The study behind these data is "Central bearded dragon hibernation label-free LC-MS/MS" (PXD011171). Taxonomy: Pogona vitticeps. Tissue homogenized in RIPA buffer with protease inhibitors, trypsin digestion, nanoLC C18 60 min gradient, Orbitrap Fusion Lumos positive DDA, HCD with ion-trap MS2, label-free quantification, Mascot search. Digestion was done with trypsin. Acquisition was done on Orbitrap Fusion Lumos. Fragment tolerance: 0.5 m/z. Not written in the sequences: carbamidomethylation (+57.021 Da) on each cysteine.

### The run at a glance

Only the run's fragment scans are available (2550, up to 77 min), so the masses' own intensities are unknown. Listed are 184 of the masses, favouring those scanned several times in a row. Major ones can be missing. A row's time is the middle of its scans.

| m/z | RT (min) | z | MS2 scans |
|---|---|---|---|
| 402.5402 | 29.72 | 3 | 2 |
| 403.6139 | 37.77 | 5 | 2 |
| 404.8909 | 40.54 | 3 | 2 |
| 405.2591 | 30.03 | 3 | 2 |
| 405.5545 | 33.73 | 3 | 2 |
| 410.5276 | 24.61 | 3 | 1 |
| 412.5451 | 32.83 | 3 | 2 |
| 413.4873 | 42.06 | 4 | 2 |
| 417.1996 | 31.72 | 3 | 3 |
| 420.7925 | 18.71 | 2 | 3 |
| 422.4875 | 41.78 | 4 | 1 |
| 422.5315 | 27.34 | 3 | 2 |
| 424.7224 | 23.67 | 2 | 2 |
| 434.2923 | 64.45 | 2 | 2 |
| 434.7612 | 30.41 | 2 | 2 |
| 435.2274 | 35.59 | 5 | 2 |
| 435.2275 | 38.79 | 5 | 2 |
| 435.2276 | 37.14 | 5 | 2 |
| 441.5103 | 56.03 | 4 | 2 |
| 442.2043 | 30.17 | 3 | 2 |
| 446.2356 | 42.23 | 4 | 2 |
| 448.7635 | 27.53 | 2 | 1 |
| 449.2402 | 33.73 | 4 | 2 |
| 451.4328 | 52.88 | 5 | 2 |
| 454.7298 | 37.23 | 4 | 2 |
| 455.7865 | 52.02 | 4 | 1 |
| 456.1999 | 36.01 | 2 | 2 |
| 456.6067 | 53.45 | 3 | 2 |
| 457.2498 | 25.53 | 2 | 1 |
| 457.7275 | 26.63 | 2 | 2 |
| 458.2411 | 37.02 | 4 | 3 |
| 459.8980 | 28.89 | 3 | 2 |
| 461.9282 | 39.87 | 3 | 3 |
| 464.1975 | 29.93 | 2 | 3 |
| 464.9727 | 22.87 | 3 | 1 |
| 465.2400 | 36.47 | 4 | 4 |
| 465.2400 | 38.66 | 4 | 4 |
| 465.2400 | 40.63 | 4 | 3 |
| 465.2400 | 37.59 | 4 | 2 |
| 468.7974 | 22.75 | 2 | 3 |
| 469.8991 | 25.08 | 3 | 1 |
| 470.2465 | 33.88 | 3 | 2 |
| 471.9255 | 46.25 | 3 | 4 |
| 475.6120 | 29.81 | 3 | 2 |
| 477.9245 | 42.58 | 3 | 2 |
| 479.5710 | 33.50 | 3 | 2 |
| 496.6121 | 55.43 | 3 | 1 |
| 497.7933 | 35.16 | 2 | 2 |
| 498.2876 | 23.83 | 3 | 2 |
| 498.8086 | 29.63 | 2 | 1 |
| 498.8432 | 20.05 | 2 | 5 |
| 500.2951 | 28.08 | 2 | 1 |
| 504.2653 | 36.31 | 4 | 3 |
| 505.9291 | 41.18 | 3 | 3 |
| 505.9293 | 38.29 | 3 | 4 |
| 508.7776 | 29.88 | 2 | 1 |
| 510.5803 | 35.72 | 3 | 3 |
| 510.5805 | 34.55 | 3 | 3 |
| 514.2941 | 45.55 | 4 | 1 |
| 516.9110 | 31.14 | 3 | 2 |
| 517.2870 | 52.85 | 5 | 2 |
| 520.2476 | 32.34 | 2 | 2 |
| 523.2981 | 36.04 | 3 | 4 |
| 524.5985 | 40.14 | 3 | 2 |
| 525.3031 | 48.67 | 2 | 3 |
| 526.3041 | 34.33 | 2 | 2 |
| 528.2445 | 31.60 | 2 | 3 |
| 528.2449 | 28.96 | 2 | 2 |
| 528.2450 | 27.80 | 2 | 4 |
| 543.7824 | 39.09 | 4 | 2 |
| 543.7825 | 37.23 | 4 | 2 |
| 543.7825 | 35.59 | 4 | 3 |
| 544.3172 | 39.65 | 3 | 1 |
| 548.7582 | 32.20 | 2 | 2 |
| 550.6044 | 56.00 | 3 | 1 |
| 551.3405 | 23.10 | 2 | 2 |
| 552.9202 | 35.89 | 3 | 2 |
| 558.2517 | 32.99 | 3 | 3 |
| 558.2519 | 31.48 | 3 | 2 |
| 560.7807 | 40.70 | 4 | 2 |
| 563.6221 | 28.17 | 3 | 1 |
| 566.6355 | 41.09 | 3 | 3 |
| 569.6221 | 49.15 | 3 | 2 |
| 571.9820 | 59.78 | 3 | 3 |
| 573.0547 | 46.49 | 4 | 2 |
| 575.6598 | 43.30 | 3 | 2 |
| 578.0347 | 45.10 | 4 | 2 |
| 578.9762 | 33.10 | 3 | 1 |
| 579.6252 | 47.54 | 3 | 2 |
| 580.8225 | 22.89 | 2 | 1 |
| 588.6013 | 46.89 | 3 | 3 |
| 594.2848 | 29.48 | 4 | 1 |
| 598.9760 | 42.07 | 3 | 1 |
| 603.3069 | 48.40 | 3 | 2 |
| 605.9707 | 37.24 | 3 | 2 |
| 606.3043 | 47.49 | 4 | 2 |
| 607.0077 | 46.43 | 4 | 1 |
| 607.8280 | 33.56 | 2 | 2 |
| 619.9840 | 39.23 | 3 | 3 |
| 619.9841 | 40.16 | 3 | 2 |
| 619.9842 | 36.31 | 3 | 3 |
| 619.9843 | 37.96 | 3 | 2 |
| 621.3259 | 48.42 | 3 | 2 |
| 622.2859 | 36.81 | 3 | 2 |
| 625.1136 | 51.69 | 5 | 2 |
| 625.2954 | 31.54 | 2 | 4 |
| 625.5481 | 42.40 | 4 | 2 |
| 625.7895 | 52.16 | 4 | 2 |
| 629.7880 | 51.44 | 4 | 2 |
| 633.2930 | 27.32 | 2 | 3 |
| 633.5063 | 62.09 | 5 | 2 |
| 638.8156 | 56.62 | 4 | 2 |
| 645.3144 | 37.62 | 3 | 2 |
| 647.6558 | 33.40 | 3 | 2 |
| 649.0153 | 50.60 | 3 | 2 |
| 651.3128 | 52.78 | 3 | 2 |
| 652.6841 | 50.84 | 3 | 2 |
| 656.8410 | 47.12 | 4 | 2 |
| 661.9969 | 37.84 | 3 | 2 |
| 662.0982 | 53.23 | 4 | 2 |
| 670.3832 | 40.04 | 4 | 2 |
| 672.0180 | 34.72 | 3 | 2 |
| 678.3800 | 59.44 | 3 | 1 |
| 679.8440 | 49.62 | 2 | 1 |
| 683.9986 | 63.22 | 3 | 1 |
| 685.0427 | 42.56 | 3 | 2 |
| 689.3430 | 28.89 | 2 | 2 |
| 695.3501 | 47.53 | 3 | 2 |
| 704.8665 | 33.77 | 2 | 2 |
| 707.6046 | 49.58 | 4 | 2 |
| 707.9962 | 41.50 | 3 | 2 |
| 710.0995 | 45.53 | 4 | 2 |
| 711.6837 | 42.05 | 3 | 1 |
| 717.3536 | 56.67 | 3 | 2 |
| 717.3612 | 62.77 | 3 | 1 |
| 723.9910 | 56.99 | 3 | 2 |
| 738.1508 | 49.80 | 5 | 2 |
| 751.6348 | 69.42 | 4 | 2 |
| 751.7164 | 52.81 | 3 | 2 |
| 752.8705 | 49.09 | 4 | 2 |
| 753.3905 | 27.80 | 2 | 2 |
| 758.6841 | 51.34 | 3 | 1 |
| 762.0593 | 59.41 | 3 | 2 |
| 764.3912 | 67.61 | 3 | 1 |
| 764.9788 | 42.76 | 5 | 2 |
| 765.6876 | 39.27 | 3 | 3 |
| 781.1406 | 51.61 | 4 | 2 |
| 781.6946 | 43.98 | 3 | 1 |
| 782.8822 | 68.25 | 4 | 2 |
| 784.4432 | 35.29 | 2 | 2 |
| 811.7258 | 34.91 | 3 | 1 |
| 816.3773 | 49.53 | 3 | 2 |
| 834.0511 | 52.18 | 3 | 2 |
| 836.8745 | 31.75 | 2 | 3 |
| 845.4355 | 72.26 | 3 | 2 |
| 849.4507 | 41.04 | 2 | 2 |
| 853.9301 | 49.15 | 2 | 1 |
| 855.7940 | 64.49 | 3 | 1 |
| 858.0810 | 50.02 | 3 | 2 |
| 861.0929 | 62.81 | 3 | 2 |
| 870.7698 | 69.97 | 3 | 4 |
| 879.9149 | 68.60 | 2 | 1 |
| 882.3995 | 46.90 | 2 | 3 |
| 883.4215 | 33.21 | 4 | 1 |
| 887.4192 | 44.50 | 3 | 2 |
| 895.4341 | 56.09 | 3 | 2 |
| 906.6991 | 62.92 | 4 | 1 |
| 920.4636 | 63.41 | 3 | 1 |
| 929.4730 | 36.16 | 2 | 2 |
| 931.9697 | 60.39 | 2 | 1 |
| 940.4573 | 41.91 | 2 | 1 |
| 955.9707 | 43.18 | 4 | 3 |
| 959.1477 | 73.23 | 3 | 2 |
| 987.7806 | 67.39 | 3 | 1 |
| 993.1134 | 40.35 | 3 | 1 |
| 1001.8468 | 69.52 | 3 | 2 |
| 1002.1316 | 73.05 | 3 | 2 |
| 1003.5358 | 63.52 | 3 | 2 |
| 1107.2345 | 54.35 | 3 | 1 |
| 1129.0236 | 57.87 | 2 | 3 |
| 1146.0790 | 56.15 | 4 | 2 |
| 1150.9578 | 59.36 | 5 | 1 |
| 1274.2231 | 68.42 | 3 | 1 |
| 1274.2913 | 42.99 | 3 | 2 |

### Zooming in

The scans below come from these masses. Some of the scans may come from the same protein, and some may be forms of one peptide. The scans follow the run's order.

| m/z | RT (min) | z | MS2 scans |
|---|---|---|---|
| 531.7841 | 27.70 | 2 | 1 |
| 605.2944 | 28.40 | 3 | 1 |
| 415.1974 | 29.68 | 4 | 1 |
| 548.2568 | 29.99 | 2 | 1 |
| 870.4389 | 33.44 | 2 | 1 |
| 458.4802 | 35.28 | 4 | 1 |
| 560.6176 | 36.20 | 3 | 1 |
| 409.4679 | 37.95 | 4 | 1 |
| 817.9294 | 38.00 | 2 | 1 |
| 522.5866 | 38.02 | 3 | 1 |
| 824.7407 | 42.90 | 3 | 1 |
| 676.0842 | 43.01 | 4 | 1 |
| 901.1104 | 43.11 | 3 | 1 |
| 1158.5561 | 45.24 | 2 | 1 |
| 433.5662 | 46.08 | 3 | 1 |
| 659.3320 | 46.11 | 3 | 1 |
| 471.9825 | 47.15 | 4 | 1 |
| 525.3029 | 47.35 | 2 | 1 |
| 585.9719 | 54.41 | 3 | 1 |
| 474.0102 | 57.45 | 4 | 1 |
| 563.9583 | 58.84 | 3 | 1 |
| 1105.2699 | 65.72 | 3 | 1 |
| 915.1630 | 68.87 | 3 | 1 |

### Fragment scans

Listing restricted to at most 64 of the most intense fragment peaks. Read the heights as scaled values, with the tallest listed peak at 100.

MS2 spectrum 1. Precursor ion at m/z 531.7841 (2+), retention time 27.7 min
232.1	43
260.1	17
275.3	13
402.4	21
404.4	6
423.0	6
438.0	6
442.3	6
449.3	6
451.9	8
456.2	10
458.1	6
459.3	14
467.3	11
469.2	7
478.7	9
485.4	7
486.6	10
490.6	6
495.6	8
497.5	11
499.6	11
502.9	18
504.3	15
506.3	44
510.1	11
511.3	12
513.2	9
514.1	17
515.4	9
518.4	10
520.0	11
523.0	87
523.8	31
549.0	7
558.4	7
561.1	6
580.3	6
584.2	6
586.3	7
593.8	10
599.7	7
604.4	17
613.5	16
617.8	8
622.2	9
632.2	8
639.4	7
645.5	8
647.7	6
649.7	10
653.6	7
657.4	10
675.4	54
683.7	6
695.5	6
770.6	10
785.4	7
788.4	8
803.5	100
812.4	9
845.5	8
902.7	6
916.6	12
Annotated peaks:
y8 803.5
precursor-H2O++ 523.0
y7 675.4
a2 232.1
y8++ 402.4
b2 260.1
y6 604.4
b4 459.3
y3 275.3
b9 916.6
y7-H2O 657.4
b7-H2O 770.6
y9++ 451.9
b8 845.5
b7 788.4
b5 558.4
y6-H2O 586.3
y8-H2O 785.4
y4 404.4
b4-NH3 442.3
y9 902.7
Rank 1: CVKAVTEGAK - confident
Source protein: NADH-ubiquinone oxidoreductase 75 kDa subunit, mitochondrial (NDUFS1, A0ABM5EMY0)

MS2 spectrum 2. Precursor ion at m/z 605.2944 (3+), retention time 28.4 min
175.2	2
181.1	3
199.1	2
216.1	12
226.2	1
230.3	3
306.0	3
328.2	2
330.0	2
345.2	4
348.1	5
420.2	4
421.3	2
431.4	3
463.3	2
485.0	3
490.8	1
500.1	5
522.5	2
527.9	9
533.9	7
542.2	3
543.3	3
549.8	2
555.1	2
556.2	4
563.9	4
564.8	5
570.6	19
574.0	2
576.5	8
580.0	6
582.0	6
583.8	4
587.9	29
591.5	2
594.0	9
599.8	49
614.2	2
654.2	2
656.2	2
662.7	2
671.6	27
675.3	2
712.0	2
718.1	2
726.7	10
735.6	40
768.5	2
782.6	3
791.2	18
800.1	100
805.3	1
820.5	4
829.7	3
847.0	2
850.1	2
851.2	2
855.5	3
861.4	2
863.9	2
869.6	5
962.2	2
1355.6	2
Annotated peaks:
y12++ 800.1
precursor-H2O+++ 599.8
y11++ 735.6
y10++ 671.6
y12-H2O++ 791.2
b2 216.1
y11-H2O++ 726.7
y12-H2O+++ 527.9
y13+++ 576.5
y12+++ 533.9
y7++ 500.1
b3 345.2
b13++ 820.5
y8++ 563.9
y3++ 230.3
y6++ 431.4
y1 175.2
b11 1355.6
y6 861.4
Rank 1: SQEQKSQHWSEQRR - confident
Source protein: Myomesin-2 (MYOM2, A0A6J0SPQ0)

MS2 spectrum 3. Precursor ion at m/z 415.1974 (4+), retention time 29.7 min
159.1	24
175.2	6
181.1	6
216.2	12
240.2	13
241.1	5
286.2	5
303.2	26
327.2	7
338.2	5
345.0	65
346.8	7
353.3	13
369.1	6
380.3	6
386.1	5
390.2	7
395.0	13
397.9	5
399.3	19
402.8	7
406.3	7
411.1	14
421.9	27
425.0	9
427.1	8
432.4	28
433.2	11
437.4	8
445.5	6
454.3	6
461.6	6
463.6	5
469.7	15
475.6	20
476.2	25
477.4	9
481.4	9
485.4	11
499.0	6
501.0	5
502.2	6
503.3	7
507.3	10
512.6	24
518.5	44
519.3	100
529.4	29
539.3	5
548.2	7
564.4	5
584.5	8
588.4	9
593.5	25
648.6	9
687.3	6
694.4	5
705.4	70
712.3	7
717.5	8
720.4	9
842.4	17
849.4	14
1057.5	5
Compared with scan 2, the neutral mass is about 156.10 Da lighter. The peaks in common include scan 2's b2 and y1. Shifted by that mass, divided by the ion's charge: scan 2's y6 to 705.4 (y5 here), y7++ to 421.9 (y6++ here), y10++ to 593.5 (y9++ here).
Annotated peaks:
y4 519.3
y5 705.4
b6++ 345.0
y8++ 529.4
y6++ 421.9
y2 303.2
y9++ 593.5
immonium W 159.1
y6 842.4
y5++ or y8+++ 353.3
b2 216.2
y10-H2O++ 648.6
y9-H2O++ 584.5
b3-H2O 327.2
y1 175.2
y5-H2O 687.3
y4-NH3 502.2
y8 1057.5
y2-NH3 286.2
Rank 1: SQEQKSQHWSEQR - confident
Source protein: Myomesin-2 (MYOM2, A0A6J0SPQ0)

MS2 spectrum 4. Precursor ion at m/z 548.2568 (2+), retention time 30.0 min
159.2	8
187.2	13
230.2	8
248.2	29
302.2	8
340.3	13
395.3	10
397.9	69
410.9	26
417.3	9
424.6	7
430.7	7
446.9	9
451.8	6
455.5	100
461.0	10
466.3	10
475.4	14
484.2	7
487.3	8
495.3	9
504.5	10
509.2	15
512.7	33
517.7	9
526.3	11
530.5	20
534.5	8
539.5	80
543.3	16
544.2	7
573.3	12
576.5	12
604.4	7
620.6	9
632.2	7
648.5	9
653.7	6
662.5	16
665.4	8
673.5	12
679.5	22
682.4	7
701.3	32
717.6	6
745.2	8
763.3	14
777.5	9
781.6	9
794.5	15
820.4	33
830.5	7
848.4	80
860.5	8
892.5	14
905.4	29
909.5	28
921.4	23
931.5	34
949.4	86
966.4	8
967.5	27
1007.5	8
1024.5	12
Annotated peaks:
y7++ 455.5
b8 949.4
precursor-H2O++ 539.5
b7 848.4
y6++ 397.9
b8-H2O 931.5
y8++ 512.7
b6 701.3
y2 248.2
y7 909.5
a8 921.4
y5 679.5
y6 794.5
b8++ 475.4
y7-NH3 892.5
b2 187.2
y5++ 340.3
b5 573.3
y8 1024.5
y3 395.3
b4 417.3
y6-NH3 777.5
y2-H2O 230.2
y8-NH3 1007.5
b3 302.2
a2 159.2
b7-H2O 830.5
Rank 1: ADDDRQFTK - confident
Source protein: Fructose-bisphosphate aldolase (ALDOA, A0A6J0U140)

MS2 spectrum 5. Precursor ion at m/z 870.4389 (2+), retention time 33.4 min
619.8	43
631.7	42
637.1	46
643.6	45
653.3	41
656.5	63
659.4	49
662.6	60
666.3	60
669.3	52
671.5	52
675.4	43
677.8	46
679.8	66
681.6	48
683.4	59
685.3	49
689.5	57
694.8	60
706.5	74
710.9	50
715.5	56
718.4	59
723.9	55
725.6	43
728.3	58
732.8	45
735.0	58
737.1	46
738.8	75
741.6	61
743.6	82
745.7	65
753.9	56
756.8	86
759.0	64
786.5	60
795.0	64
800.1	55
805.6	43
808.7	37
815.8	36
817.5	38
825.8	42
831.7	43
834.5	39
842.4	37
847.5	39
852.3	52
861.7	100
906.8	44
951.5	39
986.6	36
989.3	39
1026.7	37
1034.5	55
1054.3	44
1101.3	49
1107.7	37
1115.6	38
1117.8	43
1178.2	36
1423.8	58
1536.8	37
Annotated peaks:
precursor-H2O++ 861.7
b8 743.6
y7 706.5
b7 656.5
b14 1423.8
b10 1034.5
y8 834.5
b15 1536.8
Rank 1: AASRQAASYQTSSNLGK - fairly confident
Source protein: Myomesin-2 (MYOM2, A0A6J0SPQ0)

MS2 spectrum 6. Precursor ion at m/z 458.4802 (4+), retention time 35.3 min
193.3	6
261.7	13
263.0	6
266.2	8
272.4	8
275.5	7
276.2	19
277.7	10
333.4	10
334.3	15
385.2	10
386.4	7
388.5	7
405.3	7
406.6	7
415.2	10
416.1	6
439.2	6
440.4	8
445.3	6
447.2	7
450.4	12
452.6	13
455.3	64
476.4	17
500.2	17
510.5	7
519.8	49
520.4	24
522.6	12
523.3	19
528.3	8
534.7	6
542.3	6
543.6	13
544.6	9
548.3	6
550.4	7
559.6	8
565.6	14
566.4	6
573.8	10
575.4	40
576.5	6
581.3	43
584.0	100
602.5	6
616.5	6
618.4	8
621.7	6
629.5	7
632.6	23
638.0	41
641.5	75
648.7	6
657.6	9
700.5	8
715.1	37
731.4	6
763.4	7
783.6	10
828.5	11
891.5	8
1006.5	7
Annotated peaks:
y9++ 584.0
y10++ 641.5
y8++ 519.8
y11++ 715.1
y5 or y10-H2O++ 632.6
y2 276.2
y7++ or b11+++ 476.4
y4-H2O 500.2
y13+++ 565.6
b8++ or y12+++ 522.6
y12++ 783.6
b3-H2O 385.2
b5++ 333.4
b10++ 657.6
b2 266.2
b4 550.4
y3 405.3
Rank 1: HKHFDQSYRNIETR - confident
Source protein: Myomesin-2 (MYOM2, A0A6J0SPQ0)

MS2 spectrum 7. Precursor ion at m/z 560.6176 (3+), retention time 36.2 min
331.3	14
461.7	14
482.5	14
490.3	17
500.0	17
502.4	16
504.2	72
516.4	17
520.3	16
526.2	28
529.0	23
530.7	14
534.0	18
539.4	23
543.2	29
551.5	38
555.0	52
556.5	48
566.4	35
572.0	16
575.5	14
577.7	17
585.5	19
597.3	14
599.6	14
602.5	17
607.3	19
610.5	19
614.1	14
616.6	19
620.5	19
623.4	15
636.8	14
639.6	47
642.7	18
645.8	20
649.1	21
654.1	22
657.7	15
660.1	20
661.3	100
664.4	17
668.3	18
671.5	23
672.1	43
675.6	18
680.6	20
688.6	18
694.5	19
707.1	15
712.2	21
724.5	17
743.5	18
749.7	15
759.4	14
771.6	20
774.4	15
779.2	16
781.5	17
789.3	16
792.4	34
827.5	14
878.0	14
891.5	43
Annotated peaks:
y7 661.3
precursor-H2O+++ 555.0
b8 891.5
b5 566.4
b7 792.4
y14++ 743.5
b11++ 602.5
Rank 1: HGEELPEVKPSTGSGR - fairly confident
Source protein: Myomesin-2 (MYOM2, A0A6J0SPQ0)

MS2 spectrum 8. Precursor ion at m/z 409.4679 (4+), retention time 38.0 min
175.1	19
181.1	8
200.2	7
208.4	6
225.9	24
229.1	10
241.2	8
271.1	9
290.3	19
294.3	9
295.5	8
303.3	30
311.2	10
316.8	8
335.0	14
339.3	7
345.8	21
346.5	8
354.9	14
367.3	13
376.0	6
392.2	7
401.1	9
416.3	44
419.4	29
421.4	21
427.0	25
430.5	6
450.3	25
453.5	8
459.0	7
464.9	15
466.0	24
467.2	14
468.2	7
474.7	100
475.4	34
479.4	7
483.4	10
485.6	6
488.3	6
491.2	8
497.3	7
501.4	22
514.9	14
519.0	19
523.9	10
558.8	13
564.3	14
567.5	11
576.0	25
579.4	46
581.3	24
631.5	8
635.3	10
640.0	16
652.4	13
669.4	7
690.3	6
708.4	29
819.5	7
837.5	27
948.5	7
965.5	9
Annotated peaks:
y4 579.4
y3 416.3
y2 303.3
y6++ 419.4
y5 708.4
y6 837.5
y9++ 576.0
b5-H2O 581.3
y8++ 519.0
y1 175.1
y4++ 290.3
y10++ 640.0
y5++ 354.9
b6-H2O 652.4
y7++ 483.4
y7 965.5
y6-H2O 819.5
y7-NH3 948.5
b3-H2O 339.3
y5-H2O 690.3
Rank 1: ENLKNAQEEYIKR - confident
Source protein: Fructose-bisphosphate aldolase (ALDOA, A0A6J0U140)

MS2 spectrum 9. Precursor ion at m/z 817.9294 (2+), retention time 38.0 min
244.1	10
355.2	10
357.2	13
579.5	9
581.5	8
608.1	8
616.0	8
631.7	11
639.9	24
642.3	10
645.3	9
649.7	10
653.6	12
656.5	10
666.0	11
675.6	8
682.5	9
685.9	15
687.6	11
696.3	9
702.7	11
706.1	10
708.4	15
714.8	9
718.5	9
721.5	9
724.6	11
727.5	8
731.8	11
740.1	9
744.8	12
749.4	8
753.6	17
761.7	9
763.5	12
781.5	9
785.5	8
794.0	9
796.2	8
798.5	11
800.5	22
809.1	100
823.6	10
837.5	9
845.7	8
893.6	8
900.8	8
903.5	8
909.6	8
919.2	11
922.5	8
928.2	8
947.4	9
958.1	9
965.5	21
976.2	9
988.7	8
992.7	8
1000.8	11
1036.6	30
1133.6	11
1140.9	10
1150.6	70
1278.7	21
Same neutral mass as scan 8, in a different charge state and at about the same time. Shared peaks include that scan's y4, y5, y6, y7 and y10++.
Annotated peaks:
precursor-H2O++ 809.1
y9 1150.6
y8 1036.6
y10++ 639.9
y10 1278.7
y7 965.5
y12++ 753.6
y5 708.4
b3 357.2
y9-NH3 1133.6
b7 798.5
b2 244.1
y6 837.5
y4 579.5
b8-H2O 909.6
Rank 1: ENLKNAQEEYIKR - confident
Source protein: Fructose-bisphosphate aldolase (ALDOA, A0A6J0U140)

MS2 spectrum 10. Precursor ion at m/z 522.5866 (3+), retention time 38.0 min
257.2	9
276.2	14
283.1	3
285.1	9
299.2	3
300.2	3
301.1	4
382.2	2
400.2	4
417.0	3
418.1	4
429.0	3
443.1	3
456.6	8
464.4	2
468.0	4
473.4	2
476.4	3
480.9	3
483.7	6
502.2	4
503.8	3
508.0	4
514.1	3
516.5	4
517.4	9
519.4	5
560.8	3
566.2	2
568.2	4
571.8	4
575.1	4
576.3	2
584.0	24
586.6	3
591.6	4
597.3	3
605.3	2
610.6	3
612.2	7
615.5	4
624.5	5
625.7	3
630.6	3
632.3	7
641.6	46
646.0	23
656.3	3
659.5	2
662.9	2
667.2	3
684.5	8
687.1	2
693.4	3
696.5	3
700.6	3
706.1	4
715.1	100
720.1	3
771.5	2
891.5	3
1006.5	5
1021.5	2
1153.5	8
Compared with scan 6, the neutral mass is about 265.15 Da lighter. The peaks in common include that scan's y2, y9++, y10++ and y11++. Shifted by that mass: scan 6's b4 to 285.1 (b2 here).
Annotated peaks:
y11++ 715.1
y10++ 641.6
y9++ 584.0
b10++ 646.0
y2 276.2
b2 285.1
a2 257.2
b3 400.2
b5-H2O 597.3
b11++ 696.5
y7++ 476.4
Rank 1: HFDQSYRNIETR - confident
Source protein: Myomesin-2 (MYOM2, A0A6J0SPQ0)

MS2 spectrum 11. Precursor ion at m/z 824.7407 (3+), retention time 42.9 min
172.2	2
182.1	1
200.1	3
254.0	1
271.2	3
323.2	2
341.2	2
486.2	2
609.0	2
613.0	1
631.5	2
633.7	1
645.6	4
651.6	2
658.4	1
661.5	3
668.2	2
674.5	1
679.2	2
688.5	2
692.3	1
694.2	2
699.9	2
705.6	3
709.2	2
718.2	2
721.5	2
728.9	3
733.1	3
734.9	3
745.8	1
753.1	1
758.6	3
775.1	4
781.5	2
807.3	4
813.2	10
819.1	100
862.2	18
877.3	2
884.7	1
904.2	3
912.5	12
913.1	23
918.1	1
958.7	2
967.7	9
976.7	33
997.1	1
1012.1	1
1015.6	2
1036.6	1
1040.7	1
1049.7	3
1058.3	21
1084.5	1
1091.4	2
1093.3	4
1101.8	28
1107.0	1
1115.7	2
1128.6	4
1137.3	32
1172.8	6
Annotated peaks:
y17++ 976.7
y20++ 1137.3
y19++ 1101.8
y18++ 1058.3
y15++ 862.2
y16++ 912.5
y17-H2O++ 967.7
y21++ 1172.8
y13++ 775.1
y19+++ 734.9
y20+++ 758.6
y11++ 661.5
b3 271.2
b2 200.1
Rank 1: QAASYQTSSNLGKTTCVLCARR - fairly confident
Source protein: Myomesin-2 (MYOM2, A0A6J0SPQ0)

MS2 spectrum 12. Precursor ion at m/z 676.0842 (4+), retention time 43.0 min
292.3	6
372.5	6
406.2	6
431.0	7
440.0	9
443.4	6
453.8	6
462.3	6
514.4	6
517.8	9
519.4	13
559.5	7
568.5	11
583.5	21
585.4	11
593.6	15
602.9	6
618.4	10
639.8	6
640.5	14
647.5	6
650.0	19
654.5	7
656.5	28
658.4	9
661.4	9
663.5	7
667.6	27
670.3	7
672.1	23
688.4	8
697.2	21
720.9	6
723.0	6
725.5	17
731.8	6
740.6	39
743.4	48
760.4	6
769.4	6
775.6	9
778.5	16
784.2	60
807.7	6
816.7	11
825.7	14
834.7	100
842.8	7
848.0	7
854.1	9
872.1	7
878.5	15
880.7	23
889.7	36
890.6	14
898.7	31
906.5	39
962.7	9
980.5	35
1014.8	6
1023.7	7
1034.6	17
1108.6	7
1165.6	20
Relative to scan 5, this peptide measures about 961.44 Da heavier. The peaks in common include that scan's b7, b8 and b10.
Annotated peaks:
y15++ 834.7
y14++ 784.2
b8 743.4
b9 906.5
y13++ 740.6
y16-H2O++ 889.7
y8 980.5
y16++ 898.7
b7 656.5
y10++ 583.5
y12++ 697.2
y10 1165.6
b8-H2O 725.5
b10 1034.6
y6 778.5
a9 878.5
y4 519.4
b6 585.4
b11++ 568.5
y5 618.4
b19++ 962.7
y23+++ 854.1
b10++ 517.8
y18++ 1023.7
y9 1108.6
y3 406.2
b5 514.4
b8++ 372.5
b9++ 453.8
Rank 1: AASRQAASYQTSSNLGKTTCVLCAR - confident
Source protein: Myomesin-2 (MYOM2, A0A6J0SPQ0)

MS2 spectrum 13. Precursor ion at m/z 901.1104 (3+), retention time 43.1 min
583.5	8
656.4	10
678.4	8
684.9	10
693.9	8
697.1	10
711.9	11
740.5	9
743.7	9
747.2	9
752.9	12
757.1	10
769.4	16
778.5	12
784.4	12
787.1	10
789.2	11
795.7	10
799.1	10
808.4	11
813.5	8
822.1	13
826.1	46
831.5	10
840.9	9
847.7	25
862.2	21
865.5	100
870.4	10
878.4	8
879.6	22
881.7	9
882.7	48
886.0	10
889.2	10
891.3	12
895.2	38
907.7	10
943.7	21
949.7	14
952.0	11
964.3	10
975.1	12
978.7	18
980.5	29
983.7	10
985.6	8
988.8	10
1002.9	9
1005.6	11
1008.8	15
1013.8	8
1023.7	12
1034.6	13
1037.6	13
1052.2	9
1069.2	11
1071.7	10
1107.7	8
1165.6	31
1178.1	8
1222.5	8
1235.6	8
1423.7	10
Same neutral mass as scan 12, at another charge and at about the same time. The peaks in common include scan 12's b10, y6, y8, y10, y10++, y12++, y13++ and y18++.
Annotated peaks:
precursor-H2O+++ 895.2
y10 1165.6
y8 980.5
y7 879.6
b10 1034.6
y18++ 1023.7
y6 778.5
b14 1423.7
b7 656.4
y12++ 697.1
y13++ 740.5
y10++ 583.5
b12 1222.5
a11 1107.7
Rank 1: AASRQAASYQTSSNLGKTTCVLCAR - fairly confident
Source protein: Myomesin-2 (MYOM2, A0A6J0SPQ0)

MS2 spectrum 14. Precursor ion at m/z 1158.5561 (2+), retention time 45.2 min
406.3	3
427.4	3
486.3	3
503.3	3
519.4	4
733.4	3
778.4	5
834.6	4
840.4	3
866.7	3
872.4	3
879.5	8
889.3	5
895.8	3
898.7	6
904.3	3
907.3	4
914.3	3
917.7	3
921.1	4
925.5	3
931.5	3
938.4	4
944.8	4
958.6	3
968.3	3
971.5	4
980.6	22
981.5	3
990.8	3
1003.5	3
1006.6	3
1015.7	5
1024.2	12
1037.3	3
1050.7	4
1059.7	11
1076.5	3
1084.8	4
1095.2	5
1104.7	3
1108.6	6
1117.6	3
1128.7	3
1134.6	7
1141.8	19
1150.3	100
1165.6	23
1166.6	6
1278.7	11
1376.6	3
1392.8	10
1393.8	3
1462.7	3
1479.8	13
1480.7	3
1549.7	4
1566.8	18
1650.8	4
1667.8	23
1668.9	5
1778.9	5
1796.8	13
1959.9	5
Compared with scan 12, this peptide measures about 385.21 Da lighter. Recurring here: that scan's y3, y4, y6, y8, y9, y10, y15++ and y16++.
Annotated peaks:
y15 1667.8
y10 1165.6
y8 980.6
y14 1566.8
y13 1479.8
y11 1278.7
y12 1392.8
y7 879.5
b11-NH3 1134.6
y16++ 898.7
y10 13C 1166.6
y9 1108.6
y16-NH3 1778.9
y6 778.4
y15 13C 1668.9
b9-NH3 907.3
y15-NH3 1650.8
y15++ 834.6
y14-NH3 1549.7
y4 519.4
y3 406.3
b7-NH3 733.4
y8 13C 981.5
y13 13C 1480.7
b5-H2O 503.3
y12 13C 1393.8
y13-NH3 1462.7
Rank 1: QAASYQTSSNLGKTTCVLCAR - confident
Source protein: Myomesin-2 (MYOM2, A0A6J0SPQ0)

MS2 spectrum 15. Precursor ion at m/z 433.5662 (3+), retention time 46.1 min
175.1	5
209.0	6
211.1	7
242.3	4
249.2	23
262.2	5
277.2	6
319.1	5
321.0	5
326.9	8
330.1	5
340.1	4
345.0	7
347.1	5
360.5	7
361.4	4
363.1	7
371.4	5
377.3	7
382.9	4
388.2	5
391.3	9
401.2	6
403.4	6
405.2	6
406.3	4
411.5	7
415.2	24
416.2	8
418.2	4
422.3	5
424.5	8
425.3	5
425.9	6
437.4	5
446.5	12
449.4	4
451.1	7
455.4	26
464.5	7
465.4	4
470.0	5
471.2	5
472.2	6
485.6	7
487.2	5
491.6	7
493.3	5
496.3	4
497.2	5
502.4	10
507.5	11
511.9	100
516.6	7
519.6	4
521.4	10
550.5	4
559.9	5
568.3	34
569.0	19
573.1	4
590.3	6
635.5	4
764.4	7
Annotated peaks:
y8++ 511.9
y9++ 568.3
y7++ 455.4
a2 249.2
y7-H2O++ 446.5
y6++ 391.3
y5++ 326.9
b2 277.2
y1 175.1
Rank 1: YLLQEYSARR - confident
Source protein: Myomesin-2 (MYOM2, A0A6J0SPQ0)

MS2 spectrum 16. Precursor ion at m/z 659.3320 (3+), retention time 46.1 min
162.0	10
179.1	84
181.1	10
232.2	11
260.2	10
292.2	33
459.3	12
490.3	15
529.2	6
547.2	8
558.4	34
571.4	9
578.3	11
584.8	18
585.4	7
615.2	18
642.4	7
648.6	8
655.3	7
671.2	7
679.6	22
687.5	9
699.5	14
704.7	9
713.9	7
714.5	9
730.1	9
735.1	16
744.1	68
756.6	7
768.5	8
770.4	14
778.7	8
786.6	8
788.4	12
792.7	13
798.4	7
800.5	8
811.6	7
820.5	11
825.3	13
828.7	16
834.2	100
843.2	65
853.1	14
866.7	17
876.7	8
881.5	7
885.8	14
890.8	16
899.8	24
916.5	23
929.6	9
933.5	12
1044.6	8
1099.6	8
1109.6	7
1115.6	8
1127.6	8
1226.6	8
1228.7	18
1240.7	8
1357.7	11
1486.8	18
Against scan 1, the neutral mass is about 913.42 Da heavier. The peaks in common include that scan's b2, b4, b7 and b9.
Annotated peaks:
b16-H2O++ 834.2
y1 179.1
b14++ 744.1
b16++ 843.2
b11++ or b5 558.4
y2 292.2
b17++ or y17-H2O++ 899.8
b9 916.5
b13++ 679.6
b14 1486.8
b12 1228.7
b12++ 615.2
b14-H2O++ 735.1
b17-H2O++ 890.8
y4 490.3
b7-H2O 770.4
b15++ 792.7
b7 788.4
b4 459.3
b13 1357.7
a2 232.2
b2 260.2
b10 1044.6
b11 1115.6
b6-NH3 642.4
Rank 1: CVKAVTEGAKAIEEPTIC - confident
Source protein: NADH-ubiquinone oxidoreductase 75 kDa subunit, mitochondrial (NDUFS1, A0ABM5EMY0)

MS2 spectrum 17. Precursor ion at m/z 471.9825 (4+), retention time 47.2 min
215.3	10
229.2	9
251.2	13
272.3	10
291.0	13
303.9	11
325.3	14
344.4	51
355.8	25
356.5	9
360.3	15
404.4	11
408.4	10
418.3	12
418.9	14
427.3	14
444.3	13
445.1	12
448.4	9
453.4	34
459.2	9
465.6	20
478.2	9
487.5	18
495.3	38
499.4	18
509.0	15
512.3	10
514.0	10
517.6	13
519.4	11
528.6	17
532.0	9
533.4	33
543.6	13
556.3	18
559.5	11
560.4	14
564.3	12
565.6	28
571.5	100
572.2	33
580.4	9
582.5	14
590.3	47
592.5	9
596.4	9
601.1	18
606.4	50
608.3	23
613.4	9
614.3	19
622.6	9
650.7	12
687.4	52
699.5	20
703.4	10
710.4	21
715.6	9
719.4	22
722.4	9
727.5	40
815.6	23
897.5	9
Annotated peaks:
y5 606.4
b5-H2O 590.3
b4 495.3
y7++ 453.4
b5 608.3
y6 719.4
y9++ 582.5
b2 251.2
y3 404.4
y4 519.4
b6 722.4
Rank 1: LHEDINEEWISDKTR - confident
Source protein: NADH-ubiquinone oxidoreductase 75 kDa subunit, mitochondrial (NDUFS1, A0ABM5EMY0)

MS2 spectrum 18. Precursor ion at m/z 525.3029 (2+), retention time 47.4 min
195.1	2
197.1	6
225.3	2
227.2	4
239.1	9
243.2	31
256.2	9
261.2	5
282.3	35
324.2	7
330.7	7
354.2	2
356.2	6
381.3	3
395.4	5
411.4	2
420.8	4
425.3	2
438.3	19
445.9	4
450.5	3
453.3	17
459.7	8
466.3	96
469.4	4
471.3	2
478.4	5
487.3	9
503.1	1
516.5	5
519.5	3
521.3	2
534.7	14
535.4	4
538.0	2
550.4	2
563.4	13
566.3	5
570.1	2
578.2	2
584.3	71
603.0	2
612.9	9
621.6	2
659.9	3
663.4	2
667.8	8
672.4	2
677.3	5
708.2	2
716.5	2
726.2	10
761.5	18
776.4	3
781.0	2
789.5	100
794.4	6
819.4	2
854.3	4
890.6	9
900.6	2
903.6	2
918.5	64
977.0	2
Annotated peaks:
b7 789.5
b4 466.3
y5 584.3
b8 918.5
b5++ 282.3
y2-H2O 243.2
a4 438.3
a7 761.5
b5 563.4
a8 890.6
b2 256.2
b2-NH3 239.1
y4 487.3
b8++ 459.7
y7 794.4
y2 261.2
precursor-H2O++ 516.5
y5-H2O 566.3
a5 535.4
y7-H2O 776.4
Rank 1: VRPIPPEEL - confident
Source protein: Myomesin-2 (MYOM2, A0A6J0SPQ0)

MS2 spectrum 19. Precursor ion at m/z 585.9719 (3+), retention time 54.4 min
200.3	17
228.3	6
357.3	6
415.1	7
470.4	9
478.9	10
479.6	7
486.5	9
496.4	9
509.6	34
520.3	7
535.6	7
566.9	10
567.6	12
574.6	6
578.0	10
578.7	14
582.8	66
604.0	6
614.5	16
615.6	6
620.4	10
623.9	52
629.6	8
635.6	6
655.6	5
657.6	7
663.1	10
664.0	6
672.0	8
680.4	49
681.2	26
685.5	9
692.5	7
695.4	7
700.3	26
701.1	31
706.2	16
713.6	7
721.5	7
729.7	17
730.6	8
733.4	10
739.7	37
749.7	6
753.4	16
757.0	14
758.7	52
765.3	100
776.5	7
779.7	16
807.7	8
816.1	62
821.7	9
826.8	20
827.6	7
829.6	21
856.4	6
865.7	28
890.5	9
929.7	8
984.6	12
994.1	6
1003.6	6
Annotated peaks:
y12++ 765.3
y11++ 700.3
y6 753.4
b5 614.5
y4 496.4
y13++ 821.7
b7 890.5
b3 357.3
b8 1003.6
b5 13C 615.6
Rank 1: NIETRYLLQEYSAR - fairly confident
Source protein: Myomesin-2 (MYOM2, A0A6J0SPQ0)

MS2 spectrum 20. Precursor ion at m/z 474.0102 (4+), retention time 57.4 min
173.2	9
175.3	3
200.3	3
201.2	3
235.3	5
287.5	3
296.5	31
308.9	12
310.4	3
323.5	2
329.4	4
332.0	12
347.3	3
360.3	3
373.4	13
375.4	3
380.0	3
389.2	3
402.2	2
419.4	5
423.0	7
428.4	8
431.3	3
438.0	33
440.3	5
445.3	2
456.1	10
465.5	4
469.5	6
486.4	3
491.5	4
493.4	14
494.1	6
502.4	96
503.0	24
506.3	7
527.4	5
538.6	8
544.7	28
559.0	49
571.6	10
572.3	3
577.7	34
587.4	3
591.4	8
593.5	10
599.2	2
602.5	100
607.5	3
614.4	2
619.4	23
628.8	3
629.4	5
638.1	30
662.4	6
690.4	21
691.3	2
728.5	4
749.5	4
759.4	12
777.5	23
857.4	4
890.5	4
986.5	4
Annotated peaks:
y10++ 602.5
y8++ 502.4
y9++ 559.0
y15+++ 577.7
y7++ 438.0
y11++ 638.1
y14+++ 544.7
b7 777.5
b5 619.4
b6 690.4
y8-H2O++ 493.4
y6++ 373.4
b7-H2O 759.4
y5++ 308.9
y10-H2O++ 593.5
y15-H2O+++ 571.6
b4 506.3
a2 235.3
b3 419.4
b8 890.5
y1 175.3
y3 347.3
b6 13C 691.3
Rank 1: YVRSLASLEEELRTAR - confident
Source protein: Myomesin-2 (MYOM2, A0A6J0SPQ0)

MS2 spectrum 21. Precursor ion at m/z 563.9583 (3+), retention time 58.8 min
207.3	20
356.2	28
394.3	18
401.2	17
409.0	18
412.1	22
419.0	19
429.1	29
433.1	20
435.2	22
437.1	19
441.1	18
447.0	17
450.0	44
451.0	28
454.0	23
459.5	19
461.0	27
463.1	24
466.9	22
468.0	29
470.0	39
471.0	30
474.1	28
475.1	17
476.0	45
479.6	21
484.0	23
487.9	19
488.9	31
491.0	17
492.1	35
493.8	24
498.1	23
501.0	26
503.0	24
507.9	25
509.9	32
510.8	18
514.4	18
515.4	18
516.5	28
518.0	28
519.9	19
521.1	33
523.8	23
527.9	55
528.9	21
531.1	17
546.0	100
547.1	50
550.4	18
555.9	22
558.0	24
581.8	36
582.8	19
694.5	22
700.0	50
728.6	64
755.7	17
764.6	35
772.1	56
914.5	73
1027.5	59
Annotated peaks:
y7 914.5
y13++ 728.6
y8 1027.5
y14++ 772.1
y12++ 700.0
precursor-H2O+++ 558.0
y5 or b13++ 694.5
y8++ 514.4
b6 550.4
y3-NH3 401.2
Rank 1: FSGGSNILGYYIDKR - confident
Source protein: Myomesin-2 (MYOM2, A0A6J0SPQ0)

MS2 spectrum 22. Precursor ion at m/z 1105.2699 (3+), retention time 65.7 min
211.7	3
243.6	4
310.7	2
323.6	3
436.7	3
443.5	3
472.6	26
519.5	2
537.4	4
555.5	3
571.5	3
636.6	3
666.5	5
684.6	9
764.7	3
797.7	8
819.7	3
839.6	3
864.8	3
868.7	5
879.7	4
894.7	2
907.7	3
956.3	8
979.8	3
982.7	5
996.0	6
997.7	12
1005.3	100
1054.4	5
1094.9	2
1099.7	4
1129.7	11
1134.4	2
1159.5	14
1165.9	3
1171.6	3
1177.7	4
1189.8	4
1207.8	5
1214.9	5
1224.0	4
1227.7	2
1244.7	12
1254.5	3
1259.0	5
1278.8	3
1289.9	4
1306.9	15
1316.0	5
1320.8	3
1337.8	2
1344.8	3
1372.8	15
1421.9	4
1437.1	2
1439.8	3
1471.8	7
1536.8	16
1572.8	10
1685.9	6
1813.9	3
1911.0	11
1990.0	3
Annotated peaks:
y4 472.6
b12 1306.9
y11 1372.8
y20++ 1159.5
y10 1244.7
b9 997.7
y9 1129.7
y16 1911.0
y13 1572.8
b6 684.6
y16++ 956.3
b7 797.7
y12 1471.8
y14 1685.9
b11 1207.8
y8 982.7
b6-H2O 666.5
y18++ 1054.4
y23++ 1316.0
b8 868.7
y21-H2O++ 1214.9
b12-NH3 1289.9
y21++ 1224.0
b11-H2O 1189.8
b25++ 1421.9
precursor-H2O+++ 1099.7
y15 1813.9
b4 443.5
y15++ 907.7
b9-H2O 979.8
y7 819.7
b5 571.5
b10 1094.9
y10-NH3 1227.7
Rank 1: TVNQKLLAEPLVPPQLTVKDFYMTDPISR - confident
Source protein: NADH-ubiquinone oxidoreductase 75 kDa subunit, mitochondrial (NDUFS1, A0ABM5EMY0)

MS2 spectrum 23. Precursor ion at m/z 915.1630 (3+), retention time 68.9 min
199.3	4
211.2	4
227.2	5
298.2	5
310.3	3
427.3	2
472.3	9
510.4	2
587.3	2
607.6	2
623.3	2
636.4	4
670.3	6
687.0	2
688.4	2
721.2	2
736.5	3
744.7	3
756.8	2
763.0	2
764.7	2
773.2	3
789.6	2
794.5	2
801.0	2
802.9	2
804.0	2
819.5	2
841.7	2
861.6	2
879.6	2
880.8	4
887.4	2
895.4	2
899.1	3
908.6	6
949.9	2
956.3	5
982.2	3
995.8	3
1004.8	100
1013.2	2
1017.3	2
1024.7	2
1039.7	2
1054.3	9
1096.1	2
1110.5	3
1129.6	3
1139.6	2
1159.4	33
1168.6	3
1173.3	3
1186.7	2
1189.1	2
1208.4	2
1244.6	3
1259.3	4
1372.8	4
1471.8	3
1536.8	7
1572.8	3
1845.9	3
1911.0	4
Relative to scan 22, this peptide measures about 570.32 Da lighter. The peaks in common include scan 22's y10, y11, y12, y13, y16, y16++, y18++ and y20++. Shifted by that mass: scan 22's b7 to 227.2 (b2 here), b8 to 298.2 (b3 here), b9 to 427.3 (b4 here), b12 to 736.5 (b7 here).
Annotated peaks:
y17++ 1004.8
y20++ 1159.4
y18++ 1054.3
y4 472.3
y16++ 956.3
b2 227.2
b3 298.2
y11 1372.8
y22++ 1259.3
a2 199.3
y16 1911.0
y20+++ 773.2
b7 736.5
y9 1129.6
y13 1572.8
y10 1244.6
y12 1471.8
y19++ 1110.5
b4 427.3
y7 819.5
y6 688.4
Rank 1: LLAEPLVPPQLTVKDFYMTDPISR - confident
Source protein: NADH-ubiquinone oxidoreductase 75 kDa subunit, mitochondrial (NDUFS1, A0ABM5EMY0)

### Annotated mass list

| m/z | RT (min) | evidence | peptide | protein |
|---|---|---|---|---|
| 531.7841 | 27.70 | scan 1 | CVKAVTEGAK | NDUFS1 |
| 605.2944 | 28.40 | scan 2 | SQEQKSQHWSEQRR | MYOM2 |
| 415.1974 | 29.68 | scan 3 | SQEQKSQHWSEQR | MYOM2 |
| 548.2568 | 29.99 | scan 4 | ADDDRQFTK | ALDOA |
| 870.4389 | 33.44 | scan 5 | AASRQAASYQTSSNLGK | MYOM2 |
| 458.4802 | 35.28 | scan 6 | HKHFDQSYRNIETR | MYOM2 |
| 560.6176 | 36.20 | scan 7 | HGEELPEVKPSTGSGR | MYOM2 |
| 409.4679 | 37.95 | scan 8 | ENLKNAQEEYIKR | ALDOA |
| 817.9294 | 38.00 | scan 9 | ENLKNAQEEYIKR | ALDOA |
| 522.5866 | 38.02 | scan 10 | HFDQSYRNIETR | MYOM2 |
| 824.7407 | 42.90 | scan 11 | QAASYQTSSNLGKTTCVLCARR | MYOM2 |
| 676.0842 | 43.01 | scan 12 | AASRQAASYQTSSNLGKTTCVLCAR | MYOM2 |
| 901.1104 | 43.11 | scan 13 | AASRQAASYQTSSNLGKTTCVLCAR | MYOM2 |
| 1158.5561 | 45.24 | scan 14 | QAASYQTSSNLGKTTCVLCAR | MYOM2 |
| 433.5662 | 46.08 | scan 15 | YLLQEYSARR | MYOM2 |
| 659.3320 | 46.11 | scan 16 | CVKAVTEGAKAIEEPTIC | NDUFS1 |
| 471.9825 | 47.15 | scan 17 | LHEDINEEWISDKTR | NDUFS1 |
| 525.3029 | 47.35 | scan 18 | VRPIPPEEL | MYOM2 |
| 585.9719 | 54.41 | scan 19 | NIETRYLLQEYSAR | MYOM2 |
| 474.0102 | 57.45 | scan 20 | YVRSLASLEEELRTAR | MYOM2 |
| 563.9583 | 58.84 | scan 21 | FSGGSNILGYYIDKR | MYOM2 |
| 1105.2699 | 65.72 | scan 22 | TVNQKLLAEPLVPPQLTVKDFYMTDPISR | NDUFS1 |
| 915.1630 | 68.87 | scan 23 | LLAEPLVPPQLTVKDFYMTDPISR | NDUFS1 |

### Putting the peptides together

- Scans 1, 16, 17, 22 and 23: 5 peptides of NADH-ubiquinone oxidoreductase 75 kDa subunit, mitochondrial (NDUFS1, A0ABM5EMY0). These scans cover residues 278-292, 675-703 and 711-728 of its 728 residues.
- Scans 2, 3, 5, 6, 7, 10, 11, 12, 13, 14, 15, 18, 19, 20 and 21: 14 peptides of Myomesin-2 (MYOM2, A0A6J0SPQ0). These scans cover residues 13-62, 80-93, 96-111, 728-742 and 1430-1454 of its 1454 residues.
- Scans 4, 8 and 9: 2 peptides of Fructose-bisphosphate aldolase (ALDOA, A0A6J0U140). These scans cover residues 88-96 and 319-331 of its 364 residues.